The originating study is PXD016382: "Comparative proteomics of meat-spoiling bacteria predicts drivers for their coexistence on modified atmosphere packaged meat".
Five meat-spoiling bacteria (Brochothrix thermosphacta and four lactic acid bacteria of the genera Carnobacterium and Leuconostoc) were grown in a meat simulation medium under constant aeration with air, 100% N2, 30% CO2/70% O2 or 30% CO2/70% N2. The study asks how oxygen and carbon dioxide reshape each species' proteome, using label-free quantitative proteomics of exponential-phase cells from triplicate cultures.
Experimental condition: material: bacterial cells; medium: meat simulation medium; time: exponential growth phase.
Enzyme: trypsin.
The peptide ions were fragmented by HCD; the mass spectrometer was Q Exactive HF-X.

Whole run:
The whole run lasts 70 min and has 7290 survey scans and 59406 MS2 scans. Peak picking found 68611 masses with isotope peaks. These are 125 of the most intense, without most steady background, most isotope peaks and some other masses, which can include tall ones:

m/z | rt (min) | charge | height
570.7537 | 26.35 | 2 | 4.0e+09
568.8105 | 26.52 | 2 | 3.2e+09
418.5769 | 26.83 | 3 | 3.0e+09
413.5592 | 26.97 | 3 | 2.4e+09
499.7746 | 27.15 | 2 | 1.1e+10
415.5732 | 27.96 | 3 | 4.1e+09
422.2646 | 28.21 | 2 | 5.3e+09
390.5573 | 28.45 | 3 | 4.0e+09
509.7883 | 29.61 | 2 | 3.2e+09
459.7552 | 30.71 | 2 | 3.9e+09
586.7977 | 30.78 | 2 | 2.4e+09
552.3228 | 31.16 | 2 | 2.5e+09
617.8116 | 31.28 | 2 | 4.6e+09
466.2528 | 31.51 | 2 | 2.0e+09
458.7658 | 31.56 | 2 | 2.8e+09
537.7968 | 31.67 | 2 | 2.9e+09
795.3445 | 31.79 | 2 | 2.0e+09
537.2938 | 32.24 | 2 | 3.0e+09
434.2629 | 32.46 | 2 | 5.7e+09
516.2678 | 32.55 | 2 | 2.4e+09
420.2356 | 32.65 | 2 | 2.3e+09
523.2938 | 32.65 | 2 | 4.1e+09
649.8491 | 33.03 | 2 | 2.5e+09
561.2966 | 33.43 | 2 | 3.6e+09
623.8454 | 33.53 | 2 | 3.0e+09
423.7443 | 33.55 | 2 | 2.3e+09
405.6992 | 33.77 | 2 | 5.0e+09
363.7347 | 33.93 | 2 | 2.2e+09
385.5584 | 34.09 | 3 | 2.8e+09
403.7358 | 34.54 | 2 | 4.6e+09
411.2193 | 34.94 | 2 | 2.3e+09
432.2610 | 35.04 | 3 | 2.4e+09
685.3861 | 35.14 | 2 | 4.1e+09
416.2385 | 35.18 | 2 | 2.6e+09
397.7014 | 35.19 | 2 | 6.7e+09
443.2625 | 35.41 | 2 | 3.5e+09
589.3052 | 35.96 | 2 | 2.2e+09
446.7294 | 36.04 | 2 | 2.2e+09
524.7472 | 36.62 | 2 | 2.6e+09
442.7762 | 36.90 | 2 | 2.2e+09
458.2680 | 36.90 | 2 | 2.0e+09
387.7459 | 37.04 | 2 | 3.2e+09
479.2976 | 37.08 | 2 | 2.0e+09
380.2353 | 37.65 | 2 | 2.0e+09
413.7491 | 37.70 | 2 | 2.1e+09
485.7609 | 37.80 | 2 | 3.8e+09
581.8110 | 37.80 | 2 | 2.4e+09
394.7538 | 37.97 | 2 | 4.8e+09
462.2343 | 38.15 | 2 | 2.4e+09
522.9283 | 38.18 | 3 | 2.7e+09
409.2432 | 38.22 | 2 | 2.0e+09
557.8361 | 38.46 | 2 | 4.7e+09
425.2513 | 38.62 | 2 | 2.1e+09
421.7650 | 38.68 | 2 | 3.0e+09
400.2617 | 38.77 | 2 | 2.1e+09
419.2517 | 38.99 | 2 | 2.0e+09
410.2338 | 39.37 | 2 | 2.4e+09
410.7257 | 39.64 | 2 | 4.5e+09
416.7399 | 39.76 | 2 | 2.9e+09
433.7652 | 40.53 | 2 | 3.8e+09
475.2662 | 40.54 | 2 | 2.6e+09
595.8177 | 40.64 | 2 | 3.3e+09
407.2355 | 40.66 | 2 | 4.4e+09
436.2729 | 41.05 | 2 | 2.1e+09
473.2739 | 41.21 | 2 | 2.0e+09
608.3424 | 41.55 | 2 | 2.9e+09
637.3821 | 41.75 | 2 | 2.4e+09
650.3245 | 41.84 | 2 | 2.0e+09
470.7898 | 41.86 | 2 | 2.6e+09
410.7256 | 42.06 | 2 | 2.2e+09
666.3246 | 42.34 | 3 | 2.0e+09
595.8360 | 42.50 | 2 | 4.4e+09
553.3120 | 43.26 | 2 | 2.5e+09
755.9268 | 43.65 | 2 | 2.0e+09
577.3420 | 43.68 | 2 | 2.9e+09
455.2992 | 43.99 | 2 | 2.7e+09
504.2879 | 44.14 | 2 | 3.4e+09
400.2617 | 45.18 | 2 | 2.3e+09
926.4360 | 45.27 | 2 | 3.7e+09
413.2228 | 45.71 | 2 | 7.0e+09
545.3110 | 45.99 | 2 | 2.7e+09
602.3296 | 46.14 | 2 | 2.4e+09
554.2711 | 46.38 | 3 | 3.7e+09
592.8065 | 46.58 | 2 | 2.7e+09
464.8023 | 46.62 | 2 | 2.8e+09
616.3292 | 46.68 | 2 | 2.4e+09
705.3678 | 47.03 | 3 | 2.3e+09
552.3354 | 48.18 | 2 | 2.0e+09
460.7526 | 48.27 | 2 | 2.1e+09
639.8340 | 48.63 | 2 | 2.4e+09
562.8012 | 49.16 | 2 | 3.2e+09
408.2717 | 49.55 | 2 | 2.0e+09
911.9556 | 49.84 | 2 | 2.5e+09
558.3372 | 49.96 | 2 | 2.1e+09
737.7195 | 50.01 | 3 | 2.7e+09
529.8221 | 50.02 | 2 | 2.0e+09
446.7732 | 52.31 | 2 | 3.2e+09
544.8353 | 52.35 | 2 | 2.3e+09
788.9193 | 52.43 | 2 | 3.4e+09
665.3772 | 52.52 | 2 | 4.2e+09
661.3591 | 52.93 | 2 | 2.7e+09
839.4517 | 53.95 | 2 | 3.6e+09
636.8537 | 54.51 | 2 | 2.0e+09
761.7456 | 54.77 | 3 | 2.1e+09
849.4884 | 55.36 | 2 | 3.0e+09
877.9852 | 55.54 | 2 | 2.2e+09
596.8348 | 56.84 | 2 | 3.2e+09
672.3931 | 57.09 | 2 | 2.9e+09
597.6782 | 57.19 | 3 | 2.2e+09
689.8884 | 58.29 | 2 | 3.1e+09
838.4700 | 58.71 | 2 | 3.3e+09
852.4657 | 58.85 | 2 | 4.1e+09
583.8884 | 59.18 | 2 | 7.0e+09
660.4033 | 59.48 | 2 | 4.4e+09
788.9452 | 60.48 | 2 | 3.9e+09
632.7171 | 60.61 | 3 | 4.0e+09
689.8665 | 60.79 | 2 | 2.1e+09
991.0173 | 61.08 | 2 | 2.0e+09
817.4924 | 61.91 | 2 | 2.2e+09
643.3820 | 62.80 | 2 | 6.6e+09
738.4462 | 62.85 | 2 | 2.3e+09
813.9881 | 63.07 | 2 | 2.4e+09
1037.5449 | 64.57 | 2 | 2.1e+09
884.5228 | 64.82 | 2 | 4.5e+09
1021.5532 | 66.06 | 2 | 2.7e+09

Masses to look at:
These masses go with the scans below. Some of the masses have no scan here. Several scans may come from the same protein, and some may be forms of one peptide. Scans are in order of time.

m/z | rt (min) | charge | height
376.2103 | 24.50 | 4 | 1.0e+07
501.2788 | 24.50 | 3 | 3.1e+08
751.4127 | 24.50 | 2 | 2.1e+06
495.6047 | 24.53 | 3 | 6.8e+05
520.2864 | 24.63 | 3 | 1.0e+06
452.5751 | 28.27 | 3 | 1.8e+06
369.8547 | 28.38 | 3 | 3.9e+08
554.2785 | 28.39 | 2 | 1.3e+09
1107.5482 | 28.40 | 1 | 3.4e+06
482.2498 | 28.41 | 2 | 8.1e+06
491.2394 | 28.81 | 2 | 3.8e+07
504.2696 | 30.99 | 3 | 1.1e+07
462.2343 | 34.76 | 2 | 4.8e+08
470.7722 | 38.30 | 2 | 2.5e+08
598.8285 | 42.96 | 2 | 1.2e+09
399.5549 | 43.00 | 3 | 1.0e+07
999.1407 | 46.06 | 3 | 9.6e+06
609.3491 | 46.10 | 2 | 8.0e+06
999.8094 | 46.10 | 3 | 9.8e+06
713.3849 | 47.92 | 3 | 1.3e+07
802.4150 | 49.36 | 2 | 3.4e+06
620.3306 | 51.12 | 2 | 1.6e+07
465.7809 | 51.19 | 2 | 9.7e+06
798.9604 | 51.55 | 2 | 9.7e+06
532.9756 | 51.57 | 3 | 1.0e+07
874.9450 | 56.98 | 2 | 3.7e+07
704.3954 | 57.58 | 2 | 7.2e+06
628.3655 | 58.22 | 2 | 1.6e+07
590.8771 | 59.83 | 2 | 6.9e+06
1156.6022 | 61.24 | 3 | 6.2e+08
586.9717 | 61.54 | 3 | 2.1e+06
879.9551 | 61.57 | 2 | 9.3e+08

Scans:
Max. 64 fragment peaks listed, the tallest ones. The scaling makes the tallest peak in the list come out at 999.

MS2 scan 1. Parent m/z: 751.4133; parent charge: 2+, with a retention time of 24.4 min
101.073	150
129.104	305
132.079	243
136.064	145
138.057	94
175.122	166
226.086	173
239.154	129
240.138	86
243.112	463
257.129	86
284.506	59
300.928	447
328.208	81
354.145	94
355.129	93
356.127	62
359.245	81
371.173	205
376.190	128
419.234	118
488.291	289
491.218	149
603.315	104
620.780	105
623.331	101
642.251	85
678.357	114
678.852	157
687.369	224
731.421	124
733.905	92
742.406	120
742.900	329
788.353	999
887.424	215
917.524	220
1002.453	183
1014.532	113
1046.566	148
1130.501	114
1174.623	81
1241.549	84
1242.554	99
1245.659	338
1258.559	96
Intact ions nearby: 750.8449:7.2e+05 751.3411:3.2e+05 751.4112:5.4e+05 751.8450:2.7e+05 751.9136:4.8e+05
Top hit: KQAQESVKDEAIR
Match confidence: very high
Assigned peaks: 175.122 (y1), 359.245 (y3), 488.291 (y4), 603.315 (y5), 731.421 (y6), 917.524 (y8), 1046.566 (y9), 1174.623 (y10), 1245.659 (y11), 623.331 (y11^2+), 687.369 (y12^2+), 328.208 (b3), 1014.532 (b9), 678.357 (y12-H2O^2+), 678.852 (y12-NH3^2+), 239.154 (b2-H2O), 240.138 (b2-NH3), 742.406 (precursor-H2O^2+), 742.900 (precursor-NH3^2+), 101.073 (imm. Q)

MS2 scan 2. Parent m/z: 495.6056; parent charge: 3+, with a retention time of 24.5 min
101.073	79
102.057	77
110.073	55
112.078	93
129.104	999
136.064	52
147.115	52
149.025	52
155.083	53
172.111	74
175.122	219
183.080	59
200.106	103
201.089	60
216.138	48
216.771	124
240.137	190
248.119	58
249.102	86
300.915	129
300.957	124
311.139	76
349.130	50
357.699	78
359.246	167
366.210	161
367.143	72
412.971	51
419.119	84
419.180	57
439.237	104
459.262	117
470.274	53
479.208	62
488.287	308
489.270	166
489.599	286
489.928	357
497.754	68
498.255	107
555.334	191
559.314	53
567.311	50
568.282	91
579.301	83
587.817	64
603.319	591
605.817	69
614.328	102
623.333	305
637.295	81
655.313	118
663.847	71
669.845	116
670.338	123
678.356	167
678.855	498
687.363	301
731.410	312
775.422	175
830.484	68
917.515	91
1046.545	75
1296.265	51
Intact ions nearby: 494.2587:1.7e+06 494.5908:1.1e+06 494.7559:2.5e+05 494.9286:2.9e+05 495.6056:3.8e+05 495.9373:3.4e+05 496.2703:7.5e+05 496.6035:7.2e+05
Compared with scan 1, the neutral mass is about 17.02 Da lighter. Recurring here: scan 1's y1, y3, y4, y5, y6, y8 and y11^2+. Moved by the same mass, divided by the ion's charge: scan 1's y12^2+ to 678.855.
Top hit: KQ[-17.0265]AQESVKDEAIR
Match confidence: moderate
Lower-ranked matches: KQAQ[-17.0265]ESVKDEAIR - very low
Positional isomers that this scan does not fully resolve.
Assigned peaks (best match): 175.122 (y1), 359.246 (y3), 488.287 (y4), 603.319 (y5), 731.410 (y6), 366.210 (y6^2+), 830.484 (y7), 917.515 (y8), 459.262 (y8^2+), 587.817 (y10^2+), 623.333 (y11^2+), 678.855 (y12^2+), 240.137 (b2), 439.237 (b4), 568.282 (b5), 655.313 (b6), 470.274 (y4-H2O), 357.699 (y6-NH3^2+), 579.301 (y10-NH3^2+), 614.328 (y11-H2O^2+), 669.845 (y12-H2O^2+), 670.338 (y12-NH3^2+), 637.295 (b6-H2O), 489.599 (precursor-H2O^3+), 489.928 (precursor-NH3^3+), 155.083 (Q[-17.0265]A-CO internal), 172.111 (AQ-CO internal), 183.080 (Q[-17.0265]A internal), 200.106 (AQ internal), 201.089 (EA internal), 311.139 (Q[-17.0265]AQ internal), 101.073 (imm. Q), 102.057 (imm. E)

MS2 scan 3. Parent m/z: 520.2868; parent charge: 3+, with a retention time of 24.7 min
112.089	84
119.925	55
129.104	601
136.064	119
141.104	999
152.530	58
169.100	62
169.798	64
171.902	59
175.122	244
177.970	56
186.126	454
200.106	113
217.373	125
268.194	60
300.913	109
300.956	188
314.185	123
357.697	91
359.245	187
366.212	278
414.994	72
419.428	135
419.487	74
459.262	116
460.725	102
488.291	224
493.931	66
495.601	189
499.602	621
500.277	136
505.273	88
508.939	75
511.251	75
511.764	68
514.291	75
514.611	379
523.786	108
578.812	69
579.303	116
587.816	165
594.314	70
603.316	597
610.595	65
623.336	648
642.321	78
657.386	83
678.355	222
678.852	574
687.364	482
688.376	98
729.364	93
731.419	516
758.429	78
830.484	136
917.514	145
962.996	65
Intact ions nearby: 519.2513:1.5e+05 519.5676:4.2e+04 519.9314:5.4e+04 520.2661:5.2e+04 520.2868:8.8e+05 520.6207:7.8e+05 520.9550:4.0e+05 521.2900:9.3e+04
Top hit: [+57.0215]-KQAQESVKDEAIR
Match confidence: low
Lower-ranked matches: K[+57.0215]QAQESVKDEAIR - low
Positional isomers that this scan does not fully resolve.
Assigned peaks (best match): 175.122 (y1), 359.245 (y3), 488.291 (y4), 603.316 (y5), 731.419 (y6), 366.212 (y6^2+), 830.484 (y7), 917.514 (y8), 459.262 (y8^2+), 523.786 (y9^2+), 587.816 (y10^2+), 623.336 (y11^2+), 687.364 (y12^2+), 186.126 (b1), 314.185 (b2), 642.321 (b5), 729.364 (b6), 357.697 (y6-NH3^2+), 578.812 (y10-H2O^2+), 579.303 (y10-NH3^2+), 678.355 (y12-H2O^2+), 678.852 (y12-NH3^2+), 514.611 (precursor-NH3^3+), 200.106 (QA internal), 112.089 (imm. R-NH3)

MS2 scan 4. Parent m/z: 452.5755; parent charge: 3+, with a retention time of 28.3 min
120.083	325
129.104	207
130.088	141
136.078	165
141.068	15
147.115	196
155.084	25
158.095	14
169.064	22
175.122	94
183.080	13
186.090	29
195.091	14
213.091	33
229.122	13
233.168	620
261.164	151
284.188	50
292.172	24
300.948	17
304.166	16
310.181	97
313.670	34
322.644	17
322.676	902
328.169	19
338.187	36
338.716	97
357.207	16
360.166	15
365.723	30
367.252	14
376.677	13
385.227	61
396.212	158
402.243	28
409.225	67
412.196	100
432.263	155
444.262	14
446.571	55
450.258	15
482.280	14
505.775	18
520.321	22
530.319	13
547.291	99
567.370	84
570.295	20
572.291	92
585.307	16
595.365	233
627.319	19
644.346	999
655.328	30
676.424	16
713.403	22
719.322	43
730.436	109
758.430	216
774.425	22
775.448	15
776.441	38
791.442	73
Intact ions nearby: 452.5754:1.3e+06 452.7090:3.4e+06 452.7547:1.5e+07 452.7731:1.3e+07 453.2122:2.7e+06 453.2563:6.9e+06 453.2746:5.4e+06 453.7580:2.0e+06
Top hit: QAQESVKD[-18.0106]EAIR
Match confidence: very low
Lower-ranked matches: QAQESVKDE[-18.0106]AIR - very low
Positional isomers that this scan does not fully resolve.
Assigned peaks (best match): 175.122 (y1), 585.307 (y5), 713.403 (y6), 357.207 (y6^2+), 450.258 (y8^2+), 328.169 (b3), 158.095 (y1-NH3), 505.775 (y9-H2O^2+), 570.295 (y10-NH3^2+), 183.080 (b2-NH3), 446.571 (precursor-H2O^3+)

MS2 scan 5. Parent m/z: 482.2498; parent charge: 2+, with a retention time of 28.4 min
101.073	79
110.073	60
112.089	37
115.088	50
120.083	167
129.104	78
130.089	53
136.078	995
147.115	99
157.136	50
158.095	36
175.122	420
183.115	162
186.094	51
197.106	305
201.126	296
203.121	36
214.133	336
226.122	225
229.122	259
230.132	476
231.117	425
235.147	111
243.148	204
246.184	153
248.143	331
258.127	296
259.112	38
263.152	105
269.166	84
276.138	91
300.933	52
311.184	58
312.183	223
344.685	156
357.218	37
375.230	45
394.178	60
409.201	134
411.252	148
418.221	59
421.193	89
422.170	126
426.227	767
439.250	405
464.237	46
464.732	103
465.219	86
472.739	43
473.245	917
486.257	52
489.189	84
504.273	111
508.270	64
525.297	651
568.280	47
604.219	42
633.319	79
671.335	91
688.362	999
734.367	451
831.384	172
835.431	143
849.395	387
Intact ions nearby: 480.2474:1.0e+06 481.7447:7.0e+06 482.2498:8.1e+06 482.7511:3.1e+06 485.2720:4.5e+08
Top hit: QFYVNHR
Match confidence: very high
Assigned peaks: 175.122 (y1), 312.183 (y2), 426.227 (y3), 525.297 (y4), 263.152 (y4^2+), 688.362 (y5), 344.685 (y5^2+), 835.431 (y6), 418.221 (y6^2+), 276.138 (b2), 158.095 (y1-NH3), 409.201 (y3-NH3), 508.270 (y4-NH3), 671.335 (y5-NH3), 258.127 (b2-H2O), 259.112 (b2-NH3), 421.193 (b3-H2O), 101.073 (a1), 248.143 (a2), 473.245 (precursor-H2O^2+), 110.073 (imm. H), 112.089 (imm. R-NH3), 120.083 (imm. F), 136.078 (imm. Y)

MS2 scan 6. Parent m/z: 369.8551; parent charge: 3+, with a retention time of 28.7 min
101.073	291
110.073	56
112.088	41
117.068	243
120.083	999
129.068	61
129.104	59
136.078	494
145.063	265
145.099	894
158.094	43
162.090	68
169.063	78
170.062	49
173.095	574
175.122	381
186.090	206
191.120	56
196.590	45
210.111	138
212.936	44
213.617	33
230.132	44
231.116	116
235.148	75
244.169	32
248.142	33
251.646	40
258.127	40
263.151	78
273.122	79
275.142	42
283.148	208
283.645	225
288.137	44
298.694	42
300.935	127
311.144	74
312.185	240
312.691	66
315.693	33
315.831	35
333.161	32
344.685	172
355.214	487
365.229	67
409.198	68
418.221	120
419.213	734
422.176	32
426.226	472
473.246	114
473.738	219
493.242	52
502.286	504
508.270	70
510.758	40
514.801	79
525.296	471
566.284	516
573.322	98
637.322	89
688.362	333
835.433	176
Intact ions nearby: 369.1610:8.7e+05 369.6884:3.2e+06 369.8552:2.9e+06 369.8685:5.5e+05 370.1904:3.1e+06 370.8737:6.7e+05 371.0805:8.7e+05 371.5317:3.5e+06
Against scan 5, the neutral mass is about 144.06 Da heavier. Recurring here: scan 5's y2, y3, y4, y4^2+, y5, y5^2+, y6 and y6^2+.
Top hit: SGQFYVNHR
Match confidence: very high
Assigned peaks: 175.122 (y1), 312.185 (y2), 426.226 (y3), 213.617 (y3^2+), 525.296 (y4), 263.151 (y4^2+), 688.362 (y5), 344.685 (y5^2+), 835.433 (y6), 418.221 (y6^2+), 510.758 (y8^2+), 145.063 (b2), 273.122 (b3), 158.094 (y1-NH3), 409.198 (y3-NH3), 508.270 (y4-NH3), 473.738 (y7-NH3^2+), 117.068 (a2), 186.090 (GQ internal), 283.148 (FY-CO internal), 311.144 (FY internal), 333.161 (GQF internal), 101.073 (imm. Q), 110.073 (imm. H), 112.088 (imm. R-NH3), 120.083 (imm. F), 136.078 (imm. Y)

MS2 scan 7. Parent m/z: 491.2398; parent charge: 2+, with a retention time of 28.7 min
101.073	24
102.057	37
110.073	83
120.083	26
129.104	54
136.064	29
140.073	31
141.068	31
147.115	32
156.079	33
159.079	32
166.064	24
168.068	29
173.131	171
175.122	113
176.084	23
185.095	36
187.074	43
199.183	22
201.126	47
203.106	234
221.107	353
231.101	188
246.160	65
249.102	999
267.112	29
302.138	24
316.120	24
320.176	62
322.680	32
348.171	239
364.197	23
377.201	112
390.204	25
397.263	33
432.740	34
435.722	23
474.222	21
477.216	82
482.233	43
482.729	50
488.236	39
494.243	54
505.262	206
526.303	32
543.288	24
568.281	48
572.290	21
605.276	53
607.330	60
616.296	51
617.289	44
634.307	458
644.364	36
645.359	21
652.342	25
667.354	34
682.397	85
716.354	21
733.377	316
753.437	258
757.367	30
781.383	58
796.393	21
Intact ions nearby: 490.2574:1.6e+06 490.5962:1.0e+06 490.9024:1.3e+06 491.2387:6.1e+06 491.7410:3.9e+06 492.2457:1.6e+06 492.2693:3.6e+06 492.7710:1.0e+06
Top hit: [-17.0265]-QHVEQMAR
Match confidence: very high
Assigned peaks: 175.122 (y1), 246.160 (y2), 377.201 (y3), 505.262 (y4), 634.307 (y5), 733.377 (y6), 435.722 (y7^2+), 249.102 (b2), 348.171 (b3), 477.216 (b4), 605.276 (b5), 488.236 (y4-NH3), 616.296 (y5-H2O), 716.354 (y6-NH3), 221.107 (a2), 320.176 (a3), 482.233 (precursor-H2O^2+), 482.729 (precursor-NH3^2+), 494.243 (HVEQ internal), 101.073 (imm. Q), 102.057 (imm. E), 110.073 (imm. H)
Likely co-fragmented peptide: ADEVETYR [z=2] - 187.074 (b2), 316.120 (b3), 568.281 (y4), 667.354 (y5), 796.393 (y6)

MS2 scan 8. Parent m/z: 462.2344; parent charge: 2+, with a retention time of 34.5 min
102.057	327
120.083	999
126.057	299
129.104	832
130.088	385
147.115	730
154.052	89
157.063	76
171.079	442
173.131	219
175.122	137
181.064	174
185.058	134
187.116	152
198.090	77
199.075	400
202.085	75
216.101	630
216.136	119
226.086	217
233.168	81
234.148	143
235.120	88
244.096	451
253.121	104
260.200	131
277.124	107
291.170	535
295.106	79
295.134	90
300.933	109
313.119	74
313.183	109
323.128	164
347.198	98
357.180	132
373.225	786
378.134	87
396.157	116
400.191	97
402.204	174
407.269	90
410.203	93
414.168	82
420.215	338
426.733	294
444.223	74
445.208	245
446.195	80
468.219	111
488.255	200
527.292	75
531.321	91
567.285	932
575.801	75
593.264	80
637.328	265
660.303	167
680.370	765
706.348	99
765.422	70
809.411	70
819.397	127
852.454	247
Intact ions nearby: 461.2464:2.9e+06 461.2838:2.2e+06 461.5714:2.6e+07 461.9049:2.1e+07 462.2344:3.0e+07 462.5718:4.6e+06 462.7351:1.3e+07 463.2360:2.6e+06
Top hit: NELFEGSK
Match confidence: very high
Assigned peaks: 147.115 (y1), 234.148 (y2), 291.170 (y3), 420.215 (y4), 567.285 (y5), 680.370 (y6), 809.411 (y7), 244.096 (b2), 357.180 (b3), 129.104 (y1-H2O), 130.088 (y1-NH3), 216.136 (y2-H2O), 402.204 (y4-H2O), 226.086 (b2-H2O), 216.101 (a2), 277.124 (FE internal), 102.057 (imm. E), 120.083 (imm. F)

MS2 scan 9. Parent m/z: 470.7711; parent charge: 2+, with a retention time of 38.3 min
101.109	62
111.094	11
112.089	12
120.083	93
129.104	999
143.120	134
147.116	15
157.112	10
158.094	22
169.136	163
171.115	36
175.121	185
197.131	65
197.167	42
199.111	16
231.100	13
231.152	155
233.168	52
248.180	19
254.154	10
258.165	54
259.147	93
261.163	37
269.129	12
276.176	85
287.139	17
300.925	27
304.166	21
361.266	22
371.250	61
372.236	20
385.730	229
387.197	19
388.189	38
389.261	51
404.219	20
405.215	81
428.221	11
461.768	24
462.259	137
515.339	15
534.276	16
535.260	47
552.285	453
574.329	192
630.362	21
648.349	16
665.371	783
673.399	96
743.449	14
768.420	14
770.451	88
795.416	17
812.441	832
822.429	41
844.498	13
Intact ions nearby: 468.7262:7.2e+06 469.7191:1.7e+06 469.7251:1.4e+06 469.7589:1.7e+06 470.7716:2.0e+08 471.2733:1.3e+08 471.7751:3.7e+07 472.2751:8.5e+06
Top hit: KFIFTER
Match confidence: very high
Assigned peaks: 175.121 (y1), 304.166 (y2), 405.215 (y3), 552.285 (y4), 665.371 (y5), 812.441 (y6), 276.176 (b2), 389.261 (b3), 157.112 (y1-H2O), 158.094 (y1-NH3), 287.139 (y2-NH3), 388.189 (y3-NH3), 534.276 (y4-H2O), 535.260 (y4-NH3), 648.349 (y5-NH3), 795.416 (y6-NH3), 258.165 (b2-H2O), 259.147 (b2-NH3), 371.250 (b3-H2O), 372.236 (b3-NH3), 101.109 (a1), 248.180 (a2), 361.266 (a3), 461.768 (precursor-H2O^2+), 462.259 (precursor-NH3^2+), 231.100 (TE internal), 233.168 (FI-CO internal), 261.163 (FI internal), 112.089 (imm. R-NH3), 120.083 (imm. F)
Likely co-fragmented peptide: GIPVGIQEK [z=2] - 147.116 (y1), 171.115 (b2), 404.219 (y3), 574.329 (y5), 673.399 (y6), 770.451 (y7)

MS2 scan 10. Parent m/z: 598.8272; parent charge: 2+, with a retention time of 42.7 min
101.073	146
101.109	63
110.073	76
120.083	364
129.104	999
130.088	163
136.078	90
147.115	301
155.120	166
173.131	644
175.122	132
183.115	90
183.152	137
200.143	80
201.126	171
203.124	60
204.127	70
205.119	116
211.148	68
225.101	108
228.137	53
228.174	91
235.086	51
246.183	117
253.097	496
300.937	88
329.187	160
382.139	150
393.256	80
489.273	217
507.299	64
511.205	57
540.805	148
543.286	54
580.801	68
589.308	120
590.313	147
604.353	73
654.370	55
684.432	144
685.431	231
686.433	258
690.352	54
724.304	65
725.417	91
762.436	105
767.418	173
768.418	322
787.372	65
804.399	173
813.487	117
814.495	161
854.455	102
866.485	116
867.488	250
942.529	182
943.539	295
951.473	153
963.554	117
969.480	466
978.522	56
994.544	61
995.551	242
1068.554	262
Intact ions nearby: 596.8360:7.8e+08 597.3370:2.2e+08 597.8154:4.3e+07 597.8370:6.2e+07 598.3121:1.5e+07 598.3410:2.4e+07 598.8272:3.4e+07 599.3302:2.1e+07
Top hit: KVDEAFNFVK
Match confidence: very high
Assigned peaks: 147.115 (y1), 246.183 (y2), 393.256 (y3), 507.299 (y4), 654.370 (y5), 854.455 (y7), 969.480 (y8), 1068.554 (y9), 228.174 (b2), 543.286 (b5), 690.352 (b6), 804.399 (b7), 951.473 (b8), 129.104 (y1-H2O), 130.088 (y1-NH3), 211.148 (b2-NH3), 787.372 (b7-NH3), 101.109 (a1), 590.313 (precursor-NH3^2+), 120.083 (imm. F)

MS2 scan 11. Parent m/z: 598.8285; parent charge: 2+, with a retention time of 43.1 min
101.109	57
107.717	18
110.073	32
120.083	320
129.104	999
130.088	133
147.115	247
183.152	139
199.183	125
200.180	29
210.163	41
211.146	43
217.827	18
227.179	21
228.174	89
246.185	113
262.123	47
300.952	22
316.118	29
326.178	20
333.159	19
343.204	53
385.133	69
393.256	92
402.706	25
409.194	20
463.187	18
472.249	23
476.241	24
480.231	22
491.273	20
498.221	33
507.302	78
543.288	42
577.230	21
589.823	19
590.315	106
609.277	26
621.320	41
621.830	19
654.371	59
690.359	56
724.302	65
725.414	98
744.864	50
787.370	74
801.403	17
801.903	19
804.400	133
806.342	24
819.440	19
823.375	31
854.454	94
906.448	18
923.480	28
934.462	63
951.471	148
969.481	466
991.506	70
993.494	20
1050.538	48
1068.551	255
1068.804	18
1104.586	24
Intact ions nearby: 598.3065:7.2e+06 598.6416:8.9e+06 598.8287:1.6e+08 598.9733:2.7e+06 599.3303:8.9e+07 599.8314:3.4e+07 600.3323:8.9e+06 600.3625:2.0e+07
Same precursor as scan 10 and at about the same time. Recurring here: scan 10's y1, y2, y3, y4, y5, y7, y8 and y9.
Top hit: KVDEAFNFVK
Match confidence: very high
Assigned peaks: 147.115 (y1), 246.185 (y2), 393.256 (y3), 507.302 (y4), 654.371 (y5), 725.414 (y6), 854.454 (y7), 969.481 (y8), 1068.551 (y9), 228.174 (b2), 343.204 (b3), 472.249 (b4), 543.288 (b5), 690.359 (b6), 804.400 (b7), 402.706 (b7^2+), 951.471 (b8), 476.241 (b8^2+), 1050.538 (b9), 129.104 (y1-H2O), 130.088 (y1-NH3), 210.163 (b2-H2O), 211.146 (b2-NH3), 326.178 (b3-NH3), 787.370 (b7-NH3), 101.109 (a1), 200.180 (a2), 923.480 (a8), 589.823 (precursor-H2O^2+), 590.315 (precursor-NH3^2+), 262.123 (FN internal), 316.118 (DEA internal), 333.159 (AFN internal), 409.194 (FNF internal), 463.187 (DEAF internal), 480.231 (AFNF internal), 120.083 (imm. F)

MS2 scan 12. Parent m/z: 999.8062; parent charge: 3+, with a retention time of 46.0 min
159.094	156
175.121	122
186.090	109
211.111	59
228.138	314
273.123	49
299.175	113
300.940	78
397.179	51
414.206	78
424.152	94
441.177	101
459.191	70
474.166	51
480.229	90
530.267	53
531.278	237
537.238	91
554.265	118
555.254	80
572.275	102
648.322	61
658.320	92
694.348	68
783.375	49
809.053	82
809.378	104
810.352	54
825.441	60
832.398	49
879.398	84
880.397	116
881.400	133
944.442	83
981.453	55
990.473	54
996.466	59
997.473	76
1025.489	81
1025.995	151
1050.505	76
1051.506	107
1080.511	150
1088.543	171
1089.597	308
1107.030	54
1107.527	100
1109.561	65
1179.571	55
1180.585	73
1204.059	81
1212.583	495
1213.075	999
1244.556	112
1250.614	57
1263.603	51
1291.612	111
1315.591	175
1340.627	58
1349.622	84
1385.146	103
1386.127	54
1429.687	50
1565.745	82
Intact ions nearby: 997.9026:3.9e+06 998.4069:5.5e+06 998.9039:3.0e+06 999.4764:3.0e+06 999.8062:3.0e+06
Top hit: INADGTPN[+0.9840]YGGEQIHIAGNESYYPVC[+57.0215]R at M+1
Match confidence: moderate
Lower-ranked matches: INADGTPNYGGEQ[+0.9840]IHIAGNESYYPVC[+57.0215]R at M+1 - very low; INADGTPNYGGEQIHIAGNESYYPVC[+57.0215]R at M+2 - very low
The 1 Da shift has two readings: isotope or deamidation.
Assigned peaks (best match): 175.121 (y1), 531.278 (y4), 694.348 (y5), 944.442 (y7), 1244.556 (y10), 1315.591 (y11), 1565.745 (y13), 783.375 (y13^2+), 1025.489 (y18^2+), 1107.030 (y19^2+), 1213.075 (y21^2+), 1349.622 (y24^2+), 1385.146 (y25^2+), 228.138 (b2), 299.175 (b3), 414.206 (b4), 572.275 (b6), 1204.059 (y21-H2O^2+), 211.111 (b2-NH3), 397.179 (b4-NH3), 554.265 (b6-H2O), 555.254 (b6-NH3), 832.398 (b16-H2O^2+), 1025.995 (y18^2+ isotope), 1107.527 (y19^2+ isotope)

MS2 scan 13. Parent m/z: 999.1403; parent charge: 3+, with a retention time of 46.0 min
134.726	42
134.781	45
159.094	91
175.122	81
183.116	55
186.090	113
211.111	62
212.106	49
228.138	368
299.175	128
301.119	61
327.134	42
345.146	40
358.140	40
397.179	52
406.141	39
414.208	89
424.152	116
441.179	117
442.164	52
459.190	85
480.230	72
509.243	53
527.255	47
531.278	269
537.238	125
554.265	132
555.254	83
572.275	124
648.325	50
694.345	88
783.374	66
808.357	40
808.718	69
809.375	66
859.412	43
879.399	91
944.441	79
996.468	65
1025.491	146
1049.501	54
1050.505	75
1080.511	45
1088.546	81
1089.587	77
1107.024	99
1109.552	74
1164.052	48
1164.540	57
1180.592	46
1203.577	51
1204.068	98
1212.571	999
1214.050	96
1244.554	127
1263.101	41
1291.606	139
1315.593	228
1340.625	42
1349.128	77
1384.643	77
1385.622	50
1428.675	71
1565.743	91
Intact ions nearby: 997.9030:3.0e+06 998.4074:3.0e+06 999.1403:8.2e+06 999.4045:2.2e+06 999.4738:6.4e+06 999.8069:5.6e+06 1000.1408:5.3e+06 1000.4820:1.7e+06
Top hit: INADGTPNYGGEQIHIAGNESYYPVC[+57.0215]R
Match confidence: very high
Assigned peaks: 175.122 (y1), 531.278 (y4), 694.345 (y5), 944.441 (y7), 1244.554 (y10), 1315.593 (y11), 1428.675 (y12), 1565.743 (y13), 1025.491 (y18^2+), 1107.024 (y19^2+), 1164.052 (y20^2+), 1212.571 (y21^2+), 1263.101 (y22^2+), 1291.606 (y23^2+), 1349.128 (y24^2+), 1384.643 (y25^2+), 228.138 (b2), 299.175 (b3), 414.208 (b4), 572.275 (b6), 783.374 (b8), 1203.577 (y21-H2O^2+), 1204.068 (y21-NH3^2+), 1340.625 (y24-NH3^2+), 211.111 (b2-NH3), 397.179 (b4-NH3), 554.265 (b6-H2O), 555.254 (b6-NH3), 186.090 (NA internal), 212.106 (PN internal), 301.119 (NAD internal), 345.146 (ADGT internal), 358.140 (NADG internal)

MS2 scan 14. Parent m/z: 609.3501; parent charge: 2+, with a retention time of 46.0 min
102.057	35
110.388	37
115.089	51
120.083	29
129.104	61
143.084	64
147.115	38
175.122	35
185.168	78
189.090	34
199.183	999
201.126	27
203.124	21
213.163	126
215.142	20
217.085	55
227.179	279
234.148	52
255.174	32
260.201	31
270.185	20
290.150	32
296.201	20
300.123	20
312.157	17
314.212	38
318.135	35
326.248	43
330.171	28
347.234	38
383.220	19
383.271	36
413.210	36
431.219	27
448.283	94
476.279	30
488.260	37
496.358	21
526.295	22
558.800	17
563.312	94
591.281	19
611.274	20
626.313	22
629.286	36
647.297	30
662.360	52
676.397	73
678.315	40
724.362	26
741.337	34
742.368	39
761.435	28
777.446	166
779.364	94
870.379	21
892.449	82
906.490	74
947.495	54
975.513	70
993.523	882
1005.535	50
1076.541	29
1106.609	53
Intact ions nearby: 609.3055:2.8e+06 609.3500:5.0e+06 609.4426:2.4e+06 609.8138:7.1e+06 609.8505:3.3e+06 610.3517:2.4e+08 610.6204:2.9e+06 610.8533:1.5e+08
Top hit: VLILTSSVDDR
Match confidence: high
Assigned peaks: 175.122 (y1), 290.150 (y2), 591.281 (y5), 678.315 (y6), 779.364 (y7), 892.449 (y8), 1005.535 (y9), 213.163 (b2), 326.248 (b3), 185.168 (a2)
Likely co-fragmented peptide: AAEGEVWTDLK [z=2] - 143.084 (b2), 147.115 (y1), 260.201 (y2), 476.279 (y4), 662.360 (y5), 761.435 (y6), 947.495 (y8), 1076.541 (y9)

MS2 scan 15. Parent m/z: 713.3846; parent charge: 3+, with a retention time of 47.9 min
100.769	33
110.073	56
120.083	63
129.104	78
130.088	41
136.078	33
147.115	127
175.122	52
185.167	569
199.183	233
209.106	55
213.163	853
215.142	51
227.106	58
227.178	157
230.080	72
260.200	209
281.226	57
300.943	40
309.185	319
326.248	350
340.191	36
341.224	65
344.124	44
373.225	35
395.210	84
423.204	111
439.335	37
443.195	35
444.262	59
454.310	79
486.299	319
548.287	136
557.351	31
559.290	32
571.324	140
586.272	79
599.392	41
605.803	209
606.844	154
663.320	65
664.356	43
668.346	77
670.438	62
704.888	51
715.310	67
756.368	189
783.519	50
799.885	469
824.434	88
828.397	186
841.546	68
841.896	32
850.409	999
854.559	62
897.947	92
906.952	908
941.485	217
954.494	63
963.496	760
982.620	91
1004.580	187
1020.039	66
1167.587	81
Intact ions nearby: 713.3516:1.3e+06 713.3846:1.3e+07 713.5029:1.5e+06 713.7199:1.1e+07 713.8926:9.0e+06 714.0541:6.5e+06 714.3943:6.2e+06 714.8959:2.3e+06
Compared with scan 14, the neutral mass is about 920.45 Da heavier. Shared peaks include scan 14's b2, b3 and y1.
Top hit: VLILTSSVDDRDGVGYVSSR
Match confidence: very high
Assigned peaks: 175.122 (y1), 668.346 (y6), 824.434 (y8), 548.287 (y10^2+), 605.803 (y11^2+), 663.320 (y12^2+), 756.368 (y14^2+), 799.885 (y15^2+), 850.409 (y16^2+), 906.952 (y17^2+), 963.496 (y18^2+), 1020.039 (y19^2+), 213.163 (b2), 326.248 (b3), 439.335 (b4), 841.896 (y16-NH3^2+), 897.947 (y17-H2O^2+), 954.494 (y18-H2O^2+), 185.167 (a2), 199.183 (LI-CO internal), 215.142 (LT internal), 227.178 (LI internal), 136.078 (imm. Y)
Likely co-fragmented peptide: NDNVQAIIIAPTR [z=2] - 230.080 (b2), 344.124 (b3), 373.225 (y3), 443.195 (b4), 444.262 (y4), 557.351 (y5), 670.438 (y6), 783.519 (y7), 854.559 (y8), 982.620 (y9)

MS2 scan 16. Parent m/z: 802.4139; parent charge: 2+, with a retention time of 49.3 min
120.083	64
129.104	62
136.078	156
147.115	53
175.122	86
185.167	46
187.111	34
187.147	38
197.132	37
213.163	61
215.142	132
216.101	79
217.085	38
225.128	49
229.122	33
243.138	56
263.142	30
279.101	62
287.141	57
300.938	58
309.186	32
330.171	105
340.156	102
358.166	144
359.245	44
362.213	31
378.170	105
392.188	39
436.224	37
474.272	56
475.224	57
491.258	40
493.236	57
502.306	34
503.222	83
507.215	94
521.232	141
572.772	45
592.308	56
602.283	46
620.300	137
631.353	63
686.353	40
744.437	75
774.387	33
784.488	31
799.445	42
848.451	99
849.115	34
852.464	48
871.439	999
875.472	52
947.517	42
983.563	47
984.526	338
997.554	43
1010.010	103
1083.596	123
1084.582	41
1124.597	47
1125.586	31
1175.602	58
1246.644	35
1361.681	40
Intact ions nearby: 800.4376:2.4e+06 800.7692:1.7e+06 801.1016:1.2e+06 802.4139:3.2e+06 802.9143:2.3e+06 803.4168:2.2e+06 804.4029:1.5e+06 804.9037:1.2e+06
Top hit: EIDYVIPANDDAIR
Match confidence: very high
Assigned peaks: 175.122 (y1), 359.245 (y3), 474.272 (y4), 774.387 (y7), 871.439 (y8), 436.224 (y8^2+), 984.526 (y9), 1083.596 (y10), 1361.681 (y12), 243.138 (b2), 358.166 (b3), 521.232 (b4), 620.300 (b5), 225.128 (b2-H2O), 340.156 (b3-H2O), 503.222 (b4-H2O), 215.142 (a2), 330.171 (a3), 493.236 (a4), 592.308 (a5), 185.167 (VI-CO internal), 213.163 (VI internal), 229.122 (ID internal), 263.142 (YV internal), 279.101 (DY internal), 378.170 (DYV internal), 392.188 (IDY internal), 491.258 (IDYV internal), 136.078 (imm. Y)

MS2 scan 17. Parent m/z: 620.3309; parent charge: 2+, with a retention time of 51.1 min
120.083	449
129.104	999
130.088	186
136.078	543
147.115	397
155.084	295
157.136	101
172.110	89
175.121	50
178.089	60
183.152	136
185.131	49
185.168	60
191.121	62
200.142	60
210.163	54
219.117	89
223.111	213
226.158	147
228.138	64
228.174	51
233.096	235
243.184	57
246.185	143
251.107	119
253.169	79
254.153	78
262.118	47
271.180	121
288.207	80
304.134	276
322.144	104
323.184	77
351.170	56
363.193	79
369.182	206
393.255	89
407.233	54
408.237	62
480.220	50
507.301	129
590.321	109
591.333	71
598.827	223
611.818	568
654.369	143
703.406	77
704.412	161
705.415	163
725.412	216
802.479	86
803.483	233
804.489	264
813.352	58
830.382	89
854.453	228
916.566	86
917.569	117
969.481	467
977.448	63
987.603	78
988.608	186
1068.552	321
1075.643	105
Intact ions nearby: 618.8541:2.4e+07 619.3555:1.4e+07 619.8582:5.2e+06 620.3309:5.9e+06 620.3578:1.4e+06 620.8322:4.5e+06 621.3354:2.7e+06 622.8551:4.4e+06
Relative to scan 11, the neutral mass is about 43.00 Da heavier. The peaks in common include that scan's y2, y3, y4, y5, y6, y7, y8 and y9. Shifted by that mass: scan 11's b2 to 271.180.
Top hit: [+43.0058]-KVDEAFNFVK
Match confidence: high
Assigned peaks: 147.115 (y1), 246.185 (y2), 393.255 (y3), 507.301 (y4), 654.369 (y5), 725.412 (y6), 854.453 (y7), 969.481 (y8), 1068.552 (y9), 172.110 (b1), 271.180 (b2), 129.104 (y1-H2O), 130.088 (y1-NH3), 228.174 (y2-H2O), 253.169 (b2-H2O), 254.153 (b2-NH3), 369.182 (b3-NH3), 830.382 (b7-NH3), 977.448 (b8-NH3), 243.184 (a2), 611.818 (precursor-NH3^2+), 120.083 (imm. F)

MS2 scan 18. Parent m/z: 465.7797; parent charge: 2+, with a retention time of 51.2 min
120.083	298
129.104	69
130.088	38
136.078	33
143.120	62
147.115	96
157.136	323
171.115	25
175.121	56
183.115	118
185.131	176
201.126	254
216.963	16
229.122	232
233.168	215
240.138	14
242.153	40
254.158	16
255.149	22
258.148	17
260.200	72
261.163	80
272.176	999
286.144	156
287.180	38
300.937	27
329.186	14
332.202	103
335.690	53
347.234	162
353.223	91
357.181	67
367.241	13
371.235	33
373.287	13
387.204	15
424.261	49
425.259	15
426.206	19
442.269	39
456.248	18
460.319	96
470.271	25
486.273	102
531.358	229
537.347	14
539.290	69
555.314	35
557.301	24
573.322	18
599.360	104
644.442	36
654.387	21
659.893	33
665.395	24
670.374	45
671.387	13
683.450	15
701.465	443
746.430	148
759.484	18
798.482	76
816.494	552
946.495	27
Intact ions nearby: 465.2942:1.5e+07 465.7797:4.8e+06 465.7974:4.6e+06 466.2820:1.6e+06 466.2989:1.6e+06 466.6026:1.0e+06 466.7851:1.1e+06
Top hit: ALFIVDPR
Match confidence: very high
Assigned peaks: 175.121 (y1), 272.176 (y2), 387.204 (y3), 486.273 (y4), 599.360 (y5), 746.430 (y6), 185.131 (b2), 332.202 (b3), 255.149 (y2-NH3), 157.136 (a2), 120.083 (imm. F)

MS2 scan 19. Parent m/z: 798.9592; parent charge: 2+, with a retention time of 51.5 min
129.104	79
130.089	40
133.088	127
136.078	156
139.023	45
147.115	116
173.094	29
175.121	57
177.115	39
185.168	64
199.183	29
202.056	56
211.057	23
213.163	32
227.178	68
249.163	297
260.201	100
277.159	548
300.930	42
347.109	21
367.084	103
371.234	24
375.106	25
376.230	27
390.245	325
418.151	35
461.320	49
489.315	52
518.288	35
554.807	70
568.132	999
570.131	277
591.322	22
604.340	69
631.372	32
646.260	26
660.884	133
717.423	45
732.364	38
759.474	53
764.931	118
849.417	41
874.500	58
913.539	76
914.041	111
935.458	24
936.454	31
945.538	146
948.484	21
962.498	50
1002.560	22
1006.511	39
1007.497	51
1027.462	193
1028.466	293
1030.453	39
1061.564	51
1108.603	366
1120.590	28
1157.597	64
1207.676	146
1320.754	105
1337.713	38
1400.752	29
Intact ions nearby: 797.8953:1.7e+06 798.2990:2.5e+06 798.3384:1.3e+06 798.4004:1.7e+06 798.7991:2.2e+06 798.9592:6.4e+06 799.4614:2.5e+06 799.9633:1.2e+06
Top hit: YLLVYADKIEEIK
Match confidence: very high
Assigned peaks: 147.115 (y1), 260.201 (y2), 518.288 (y4), 631.372 (y5), 759.474 (y6), 874.500 (y7), 945.538 (y8), 1108.603 (y9), 554.807 (y9^2+), 1207.676 (y10), 604.340 (y10^2+), 1320.754 (y11), 660.884 (y11^2+), 717.423 (y12^2+), 277.159 (b2), 390.245 (b3), 489.315 (b4), 1337.713 (b11), 129.104 (y1-H2O), 130.089 (y1-NH3), 371.234 (y3-H2O), 249.163 (a2), 461.320 (a4), 185.168 (LV-CO internal), 199.183 (LL-CO internal), 213.163 (LV internal), 227.178 (LL internal), 376.230 (LVY internal), 136.078 (imm. Y)

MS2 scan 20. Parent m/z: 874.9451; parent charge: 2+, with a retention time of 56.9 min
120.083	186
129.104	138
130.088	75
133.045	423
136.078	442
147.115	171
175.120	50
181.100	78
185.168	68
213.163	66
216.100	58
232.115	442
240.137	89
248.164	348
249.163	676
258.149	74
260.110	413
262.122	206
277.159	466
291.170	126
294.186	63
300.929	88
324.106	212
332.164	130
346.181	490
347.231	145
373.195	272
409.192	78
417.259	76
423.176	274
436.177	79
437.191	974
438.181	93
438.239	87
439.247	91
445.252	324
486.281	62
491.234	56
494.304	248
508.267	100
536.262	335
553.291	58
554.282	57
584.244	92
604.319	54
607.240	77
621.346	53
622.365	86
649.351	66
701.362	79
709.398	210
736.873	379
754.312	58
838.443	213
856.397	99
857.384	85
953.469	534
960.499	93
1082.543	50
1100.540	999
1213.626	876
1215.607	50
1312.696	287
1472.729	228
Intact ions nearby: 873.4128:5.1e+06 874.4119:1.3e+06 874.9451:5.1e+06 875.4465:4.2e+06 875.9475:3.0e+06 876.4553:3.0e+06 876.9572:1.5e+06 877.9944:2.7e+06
Top hit: IYC[+57.0215]VLFDESQFVTK
Match confidence: very high
Assigned peaks: 147.115 (y1), 248.164 (y2), 347.231 (y3), 494.304 (y4), 622.365 (y5), 709.398 (y6), 838.443 (y7), 953.469 (y8), 1100.540 (y9), 1213.626 (y10), 1312.696 (y11), 1472.729 (y12), 736.873 (y12^2+), 277.159 (b2), 437.191 (b3), 536.262 (b4), 649.351 (b5), 129.104 (y1-H2O), 130.088 (y1-NH3), 249.163 (a2), 409.192 (a3), 508.267 (a4), 185.168 (VL-CO internal), 213.163 (VL internal), 216.100 (SQ internal), 232.115 (C[+57.0215]V-CO internal), 260.110 (C[+57.0215]V internal), 324.106 (YC[+57.0215] internal), 373.195 (C[+57.0215]VL internal), 423.176 (YC[+57.0215]V internal), 120.083 (imm. F), 133.045 (imm. C(cam)), 136.078 (imm. Y)

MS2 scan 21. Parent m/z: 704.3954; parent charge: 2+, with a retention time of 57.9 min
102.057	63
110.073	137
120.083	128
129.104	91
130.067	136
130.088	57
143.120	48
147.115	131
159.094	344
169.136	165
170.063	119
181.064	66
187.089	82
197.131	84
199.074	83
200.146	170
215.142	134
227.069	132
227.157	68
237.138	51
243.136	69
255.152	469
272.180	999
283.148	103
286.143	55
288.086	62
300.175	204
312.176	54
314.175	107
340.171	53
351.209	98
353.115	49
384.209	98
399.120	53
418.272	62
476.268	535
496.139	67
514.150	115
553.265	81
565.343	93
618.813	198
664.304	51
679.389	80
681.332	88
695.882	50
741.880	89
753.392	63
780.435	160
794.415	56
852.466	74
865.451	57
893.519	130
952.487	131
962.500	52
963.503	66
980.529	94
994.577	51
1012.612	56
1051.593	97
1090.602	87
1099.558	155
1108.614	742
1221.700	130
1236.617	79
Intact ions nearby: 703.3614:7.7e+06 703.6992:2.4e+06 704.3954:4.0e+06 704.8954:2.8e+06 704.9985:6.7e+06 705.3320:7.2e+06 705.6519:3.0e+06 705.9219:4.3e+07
Top hit: WLGGTLTNFGTIK
Match confidence: very high
Assigned peaks: 147.115 (y1), 418.272 (y4), 565.343 (y5), 679.389 (y6), 780.435 (y7), 893.519 (y8), 994.577 (y9), 1051.593 (y10), 1108.614 (y11), 1221.700 (y12), 300.175 (b2), 129.104 (y1-H2O), 130.088 (y1-NH3), 1090.602 (y11-H2O), 272.180 (a2), 695.882 (precursor-NH3^2+), 197.131 (TL-H2O internal), 215.142 (TL internal), 120.083 (imm. F), 159.094 (imm. W)
Likely co-fragmented peptide: EDGDDVFVHFSAIQSDGFK [z=3] - 351.209 (y3), 553.265 (y5), 681.332 (y6), 794.415 (y7), 865.451 (y8), 952.487 (y9), 1099.558 (y10), 1236.617 (y11)

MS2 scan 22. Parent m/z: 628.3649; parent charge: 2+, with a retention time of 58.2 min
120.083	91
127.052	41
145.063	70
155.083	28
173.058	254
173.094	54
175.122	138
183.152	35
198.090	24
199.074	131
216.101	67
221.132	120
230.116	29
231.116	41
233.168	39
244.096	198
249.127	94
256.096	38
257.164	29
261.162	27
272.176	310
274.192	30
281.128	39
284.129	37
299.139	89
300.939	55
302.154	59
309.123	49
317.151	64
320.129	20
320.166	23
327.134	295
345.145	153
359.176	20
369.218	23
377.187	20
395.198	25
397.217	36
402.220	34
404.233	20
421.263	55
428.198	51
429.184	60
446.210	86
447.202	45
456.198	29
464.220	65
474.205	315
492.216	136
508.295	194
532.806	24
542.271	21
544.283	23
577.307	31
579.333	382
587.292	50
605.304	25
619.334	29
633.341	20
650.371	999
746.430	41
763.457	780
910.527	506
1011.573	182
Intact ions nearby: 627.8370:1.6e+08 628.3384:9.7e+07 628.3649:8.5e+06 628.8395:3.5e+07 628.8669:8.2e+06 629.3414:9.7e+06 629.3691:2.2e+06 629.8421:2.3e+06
Top hit: none found

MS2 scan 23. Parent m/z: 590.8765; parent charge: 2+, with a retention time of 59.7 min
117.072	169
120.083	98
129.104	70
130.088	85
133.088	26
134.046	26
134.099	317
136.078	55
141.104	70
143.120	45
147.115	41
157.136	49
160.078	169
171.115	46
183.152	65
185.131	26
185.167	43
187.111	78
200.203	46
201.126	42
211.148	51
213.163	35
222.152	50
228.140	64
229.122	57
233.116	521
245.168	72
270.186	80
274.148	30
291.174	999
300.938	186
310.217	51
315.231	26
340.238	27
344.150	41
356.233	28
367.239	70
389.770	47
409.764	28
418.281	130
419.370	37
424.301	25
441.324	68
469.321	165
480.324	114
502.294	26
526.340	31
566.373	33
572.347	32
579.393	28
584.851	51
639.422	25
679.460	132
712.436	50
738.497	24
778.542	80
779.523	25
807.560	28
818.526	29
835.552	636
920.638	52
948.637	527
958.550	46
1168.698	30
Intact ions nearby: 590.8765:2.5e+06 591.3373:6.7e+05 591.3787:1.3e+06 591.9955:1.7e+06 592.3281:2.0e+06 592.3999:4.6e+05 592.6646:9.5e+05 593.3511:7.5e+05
Top hit: KLNIPIVGIVD
Match confidence: very high
Assigned peaks: 134.046 (y1), 233.116 (y2), 502.294 (y5), 712.436 (y7), 356.233 (b3), 469.321 (b4), 566.373 (b5), 679.460 (b6), 340.238 (b6^2+), 389.770 (b7^2+), 835.552 (b8), 418.281 (b8^2+), 948.637 (b9), 818.526 (b8-NH3), 409.764 (b8-NH3^2+), 441.324 (a4), 807.560 (a8), 920.638 (a9), 270.186 (IVG internal), 310.217 (PIV internal), 367.239 (PIVG internal), 480.324 (PIVGI internal), 579.393 (PIVGIV internal)

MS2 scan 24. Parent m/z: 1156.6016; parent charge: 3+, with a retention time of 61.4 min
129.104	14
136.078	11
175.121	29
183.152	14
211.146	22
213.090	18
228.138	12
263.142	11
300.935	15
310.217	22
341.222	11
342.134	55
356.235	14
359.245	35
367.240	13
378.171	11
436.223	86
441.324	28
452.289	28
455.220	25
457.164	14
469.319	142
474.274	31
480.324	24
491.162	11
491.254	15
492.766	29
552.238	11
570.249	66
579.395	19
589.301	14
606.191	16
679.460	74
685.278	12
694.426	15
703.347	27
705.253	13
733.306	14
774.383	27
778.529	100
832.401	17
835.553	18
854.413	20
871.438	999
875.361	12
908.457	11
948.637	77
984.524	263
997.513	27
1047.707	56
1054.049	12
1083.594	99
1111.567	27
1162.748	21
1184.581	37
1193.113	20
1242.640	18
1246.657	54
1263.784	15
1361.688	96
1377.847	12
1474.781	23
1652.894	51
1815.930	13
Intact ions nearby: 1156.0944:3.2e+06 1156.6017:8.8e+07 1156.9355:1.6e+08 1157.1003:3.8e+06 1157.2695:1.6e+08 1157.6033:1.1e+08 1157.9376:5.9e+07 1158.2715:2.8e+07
Against scan 16, this peptide measures about 1863.97 Da heavier. The peaks in common include that scan's y3, y4, y7, y8, y8^2+, y9, y10 and y12.
Top hit: KLNIPIVGIVDTNC[+57.0215]DPDEIDYVIPANDDAIR
Match confidence: very high
Assigned peaks: 175.121 (y1), 359.245 (y3), 474.274 (y4), 589.301 (y5), 703.347 (y6), 774.383 (y7), 871.438 (y8), 436.223 (y8^2+), 984.524 (y9), 492.766 (y9^2+), 1083.594 (y10), 1246.657 (y11), 1361.688 (y12), 1474.781 (y13), 908.457 (y16^2+), 356.235 (b3), 469.319 (b4), 679.460 (b6), 778.529 (b7), 835.553 (b8), 948.637 (b9), 1047.707 (b10), 1263.784 (b12), 1652.894 (b15), 997.513 (b18^2+), 1054.049 (b19^2+), 1111.567 (b20^2+), 1193.113 (b21^2+), 1242.640 (b22^2+), 854.413 (y8-NH3), 452.289 (b4-NH3), 1184.581 (b21-NH3^2+), 441.324 (a4), 183.152 (IP-CO internal), 211.146 (IP internal), 213.090 (DP internal), 228.138 (LN internal), 263.142 (YV internal), 310.217 (PIV internal), 341.222 (LNI internal), 342.134 (PDE internal), 367.240 (PIVG internal), 378.171 (DYV internal), 455.220 (PDEI internal), 457.164 (DPDE internal), 480.324 (PIVGI internal), 491.162 (DTNC[+57.0215] internal), 491.254 (IDYV internal), 570.249 (PDEID internal), 579.395 (PIVGIV internal), 136.078 (imm. Y)

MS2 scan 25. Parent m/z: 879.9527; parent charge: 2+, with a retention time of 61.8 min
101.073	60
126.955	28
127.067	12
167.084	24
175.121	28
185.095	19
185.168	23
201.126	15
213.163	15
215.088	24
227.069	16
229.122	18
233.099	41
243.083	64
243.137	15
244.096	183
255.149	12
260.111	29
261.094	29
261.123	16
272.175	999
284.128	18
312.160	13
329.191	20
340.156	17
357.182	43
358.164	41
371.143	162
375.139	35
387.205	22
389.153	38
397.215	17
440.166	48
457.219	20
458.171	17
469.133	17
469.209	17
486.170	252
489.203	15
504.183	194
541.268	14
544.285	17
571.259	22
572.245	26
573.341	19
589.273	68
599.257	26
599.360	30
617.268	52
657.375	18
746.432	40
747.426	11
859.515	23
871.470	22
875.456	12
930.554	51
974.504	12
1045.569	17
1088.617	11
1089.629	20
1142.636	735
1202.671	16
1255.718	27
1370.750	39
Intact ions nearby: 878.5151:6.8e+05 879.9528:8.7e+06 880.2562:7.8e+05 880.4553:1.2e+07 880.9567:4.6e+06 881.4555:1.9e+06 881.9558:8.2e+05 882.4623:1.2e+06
Against scan 18, the neutral mass is about 828.35 Da heavier. Recurring here: scan 18's y1, y2, y3, y5 and y6.
Top hit: EMQDIPDALFIVDPR
Match confidence: very high
Assigned peaks: 175.121 (y1), 272.175 (y2), 387.205 (y3), 599.360 (y5), 746.432 (y6), 859.515 (y7), 930.554 (y8), 1142.636 (y10), 1255.718 (y11), 1370.750 (y12), 261.094 (b2), 389.153 (b3), 504.183 (b4), 617.268 (b5), 255.149 (y2-NH3), 243.083 (b2-H2O), 371.143 (b3-H2O), 486.170 (b4-H2O), 599.257 (b5-H2O), 233.099 (a2), 589.273 (a5), 185.168 (IV-CO internal), 201.126 (DI-CO internal), 213.163 (IV internal), 229.122 (DI internal), 244.096 (QD internal), 260.111 (MQ internal), 284.128 (PDA internal), 312.160 (VDP internal), 357.182 (QDI internal), 375.139 (MQD internal), 397.215 (IPDA internal), 544.285 (PDALF internal), 101.073 (imm. Q)

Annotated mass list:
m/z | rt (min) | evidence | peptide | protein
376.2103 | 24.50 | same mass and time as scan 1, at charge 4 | KQAQESVKDEAIR | rpsB
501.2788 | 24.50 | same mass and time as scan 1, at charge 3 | KQAQESVKDEAIR | rpsB
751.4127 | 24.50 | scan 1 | KQAQESVKDEAIR | rpsB
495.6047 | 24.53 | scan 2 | KQ[-17.0265]AQESVKDEAIR (uncertain) | rpsB, if the peptide is right
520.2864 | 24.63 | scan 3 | [+57.0215]-KQAQESVKDEAIR (site uncertain) | rpsB
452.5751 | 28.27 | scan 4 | QAQESVKD[-18.0106]EAIR (only a guess) | rpsB, if the peptide is right
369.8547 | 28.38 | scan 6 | SGQFYVNHR | rpsB
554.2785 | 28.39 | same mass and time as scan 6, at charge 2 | SGQFYVNHR | rpsB
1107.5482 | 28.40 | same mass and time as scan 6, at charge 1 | SGQFYVNHR | rpsB
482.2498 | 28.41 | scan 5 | QFYVNHR | rpsB
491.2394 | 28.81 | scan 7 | [-17.0265]-QHVEQMAR | tdk
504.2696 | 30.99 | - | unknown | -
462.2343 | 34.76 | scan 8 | NELFEGSK | tdk
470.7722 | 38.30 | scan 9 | KFIFTER | rpsB
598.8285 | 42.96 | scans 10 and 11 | KVDEAFNFVK | rpsB
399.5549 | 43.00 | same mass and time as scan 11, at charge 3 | KVDEAFNFVK | rpsB
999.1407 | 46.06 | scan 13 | INADGTPNYGGEQIHIAGNESYYPVC[+57.0215]R | tdk
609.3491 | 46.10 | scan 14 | VLILTSSVDDR | tdk
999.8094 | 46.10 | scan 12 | INADGTPN[+0.9840]YGGEQIHIAGNESYYPVC[+57.0215]R at M+1 (uncertain) | tdk
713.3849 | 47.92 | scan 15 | VLILTSSVDDRDGVGYVSSR | tdk
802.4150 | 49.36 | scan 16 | EIDYVIPANDDAIR | rpsB
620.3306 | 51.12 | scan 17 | [+43.0058]-KVDEAFNFVK | rpsB
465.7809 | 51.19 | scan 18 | ALFIVDPR | rpsB
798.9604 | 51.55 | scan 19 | YLLVYADKIEEIK | tdk
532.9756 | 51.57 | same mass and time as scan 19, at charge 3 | YLLVYADKIEEIK | tdk
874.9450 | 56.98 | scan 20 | IYC[+57.0215]VLFDESQFVTK | tdk
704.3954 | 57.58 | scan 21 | WLGGTLTNFGTIK | rpsB
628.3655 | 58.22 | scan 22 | unknown | -
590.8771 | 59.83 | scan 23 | KLNIPIVGIVD | rpsB
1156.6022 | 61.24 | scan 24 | KLNIPIVGIVDTNC[+57.0215]DPDEIDYVIPANDDAIR | rpsB
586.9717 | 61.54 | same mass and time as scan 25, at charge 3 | EMQDIPDALFIVDPR | rpsB
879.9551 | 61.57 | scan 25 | EMQDIPDALFIVDPR | rpsB

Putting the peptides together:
- Scans 1, 3, 5, 6, 9, 10, 11, 16, 17, 18, 21, 23, 24 and 25: 11 peptides of Small ribosomal subunit protein uS2 (rpsB, A0A1D2K665). These scans cover residues 29-35, 49-58, 74-108, 153-167 and 178-208 of its 243 residues. Scans 2 and 4 may belong here too.
- Scans 7, 8, 12, 13, 14, 15, 19 and 20: 7 peptides of Thymidine kinase (tdk, A0A1D2LST0). These scans cover residues 33-52, 79-100, 120-140 and 156-182 of its 190 residues.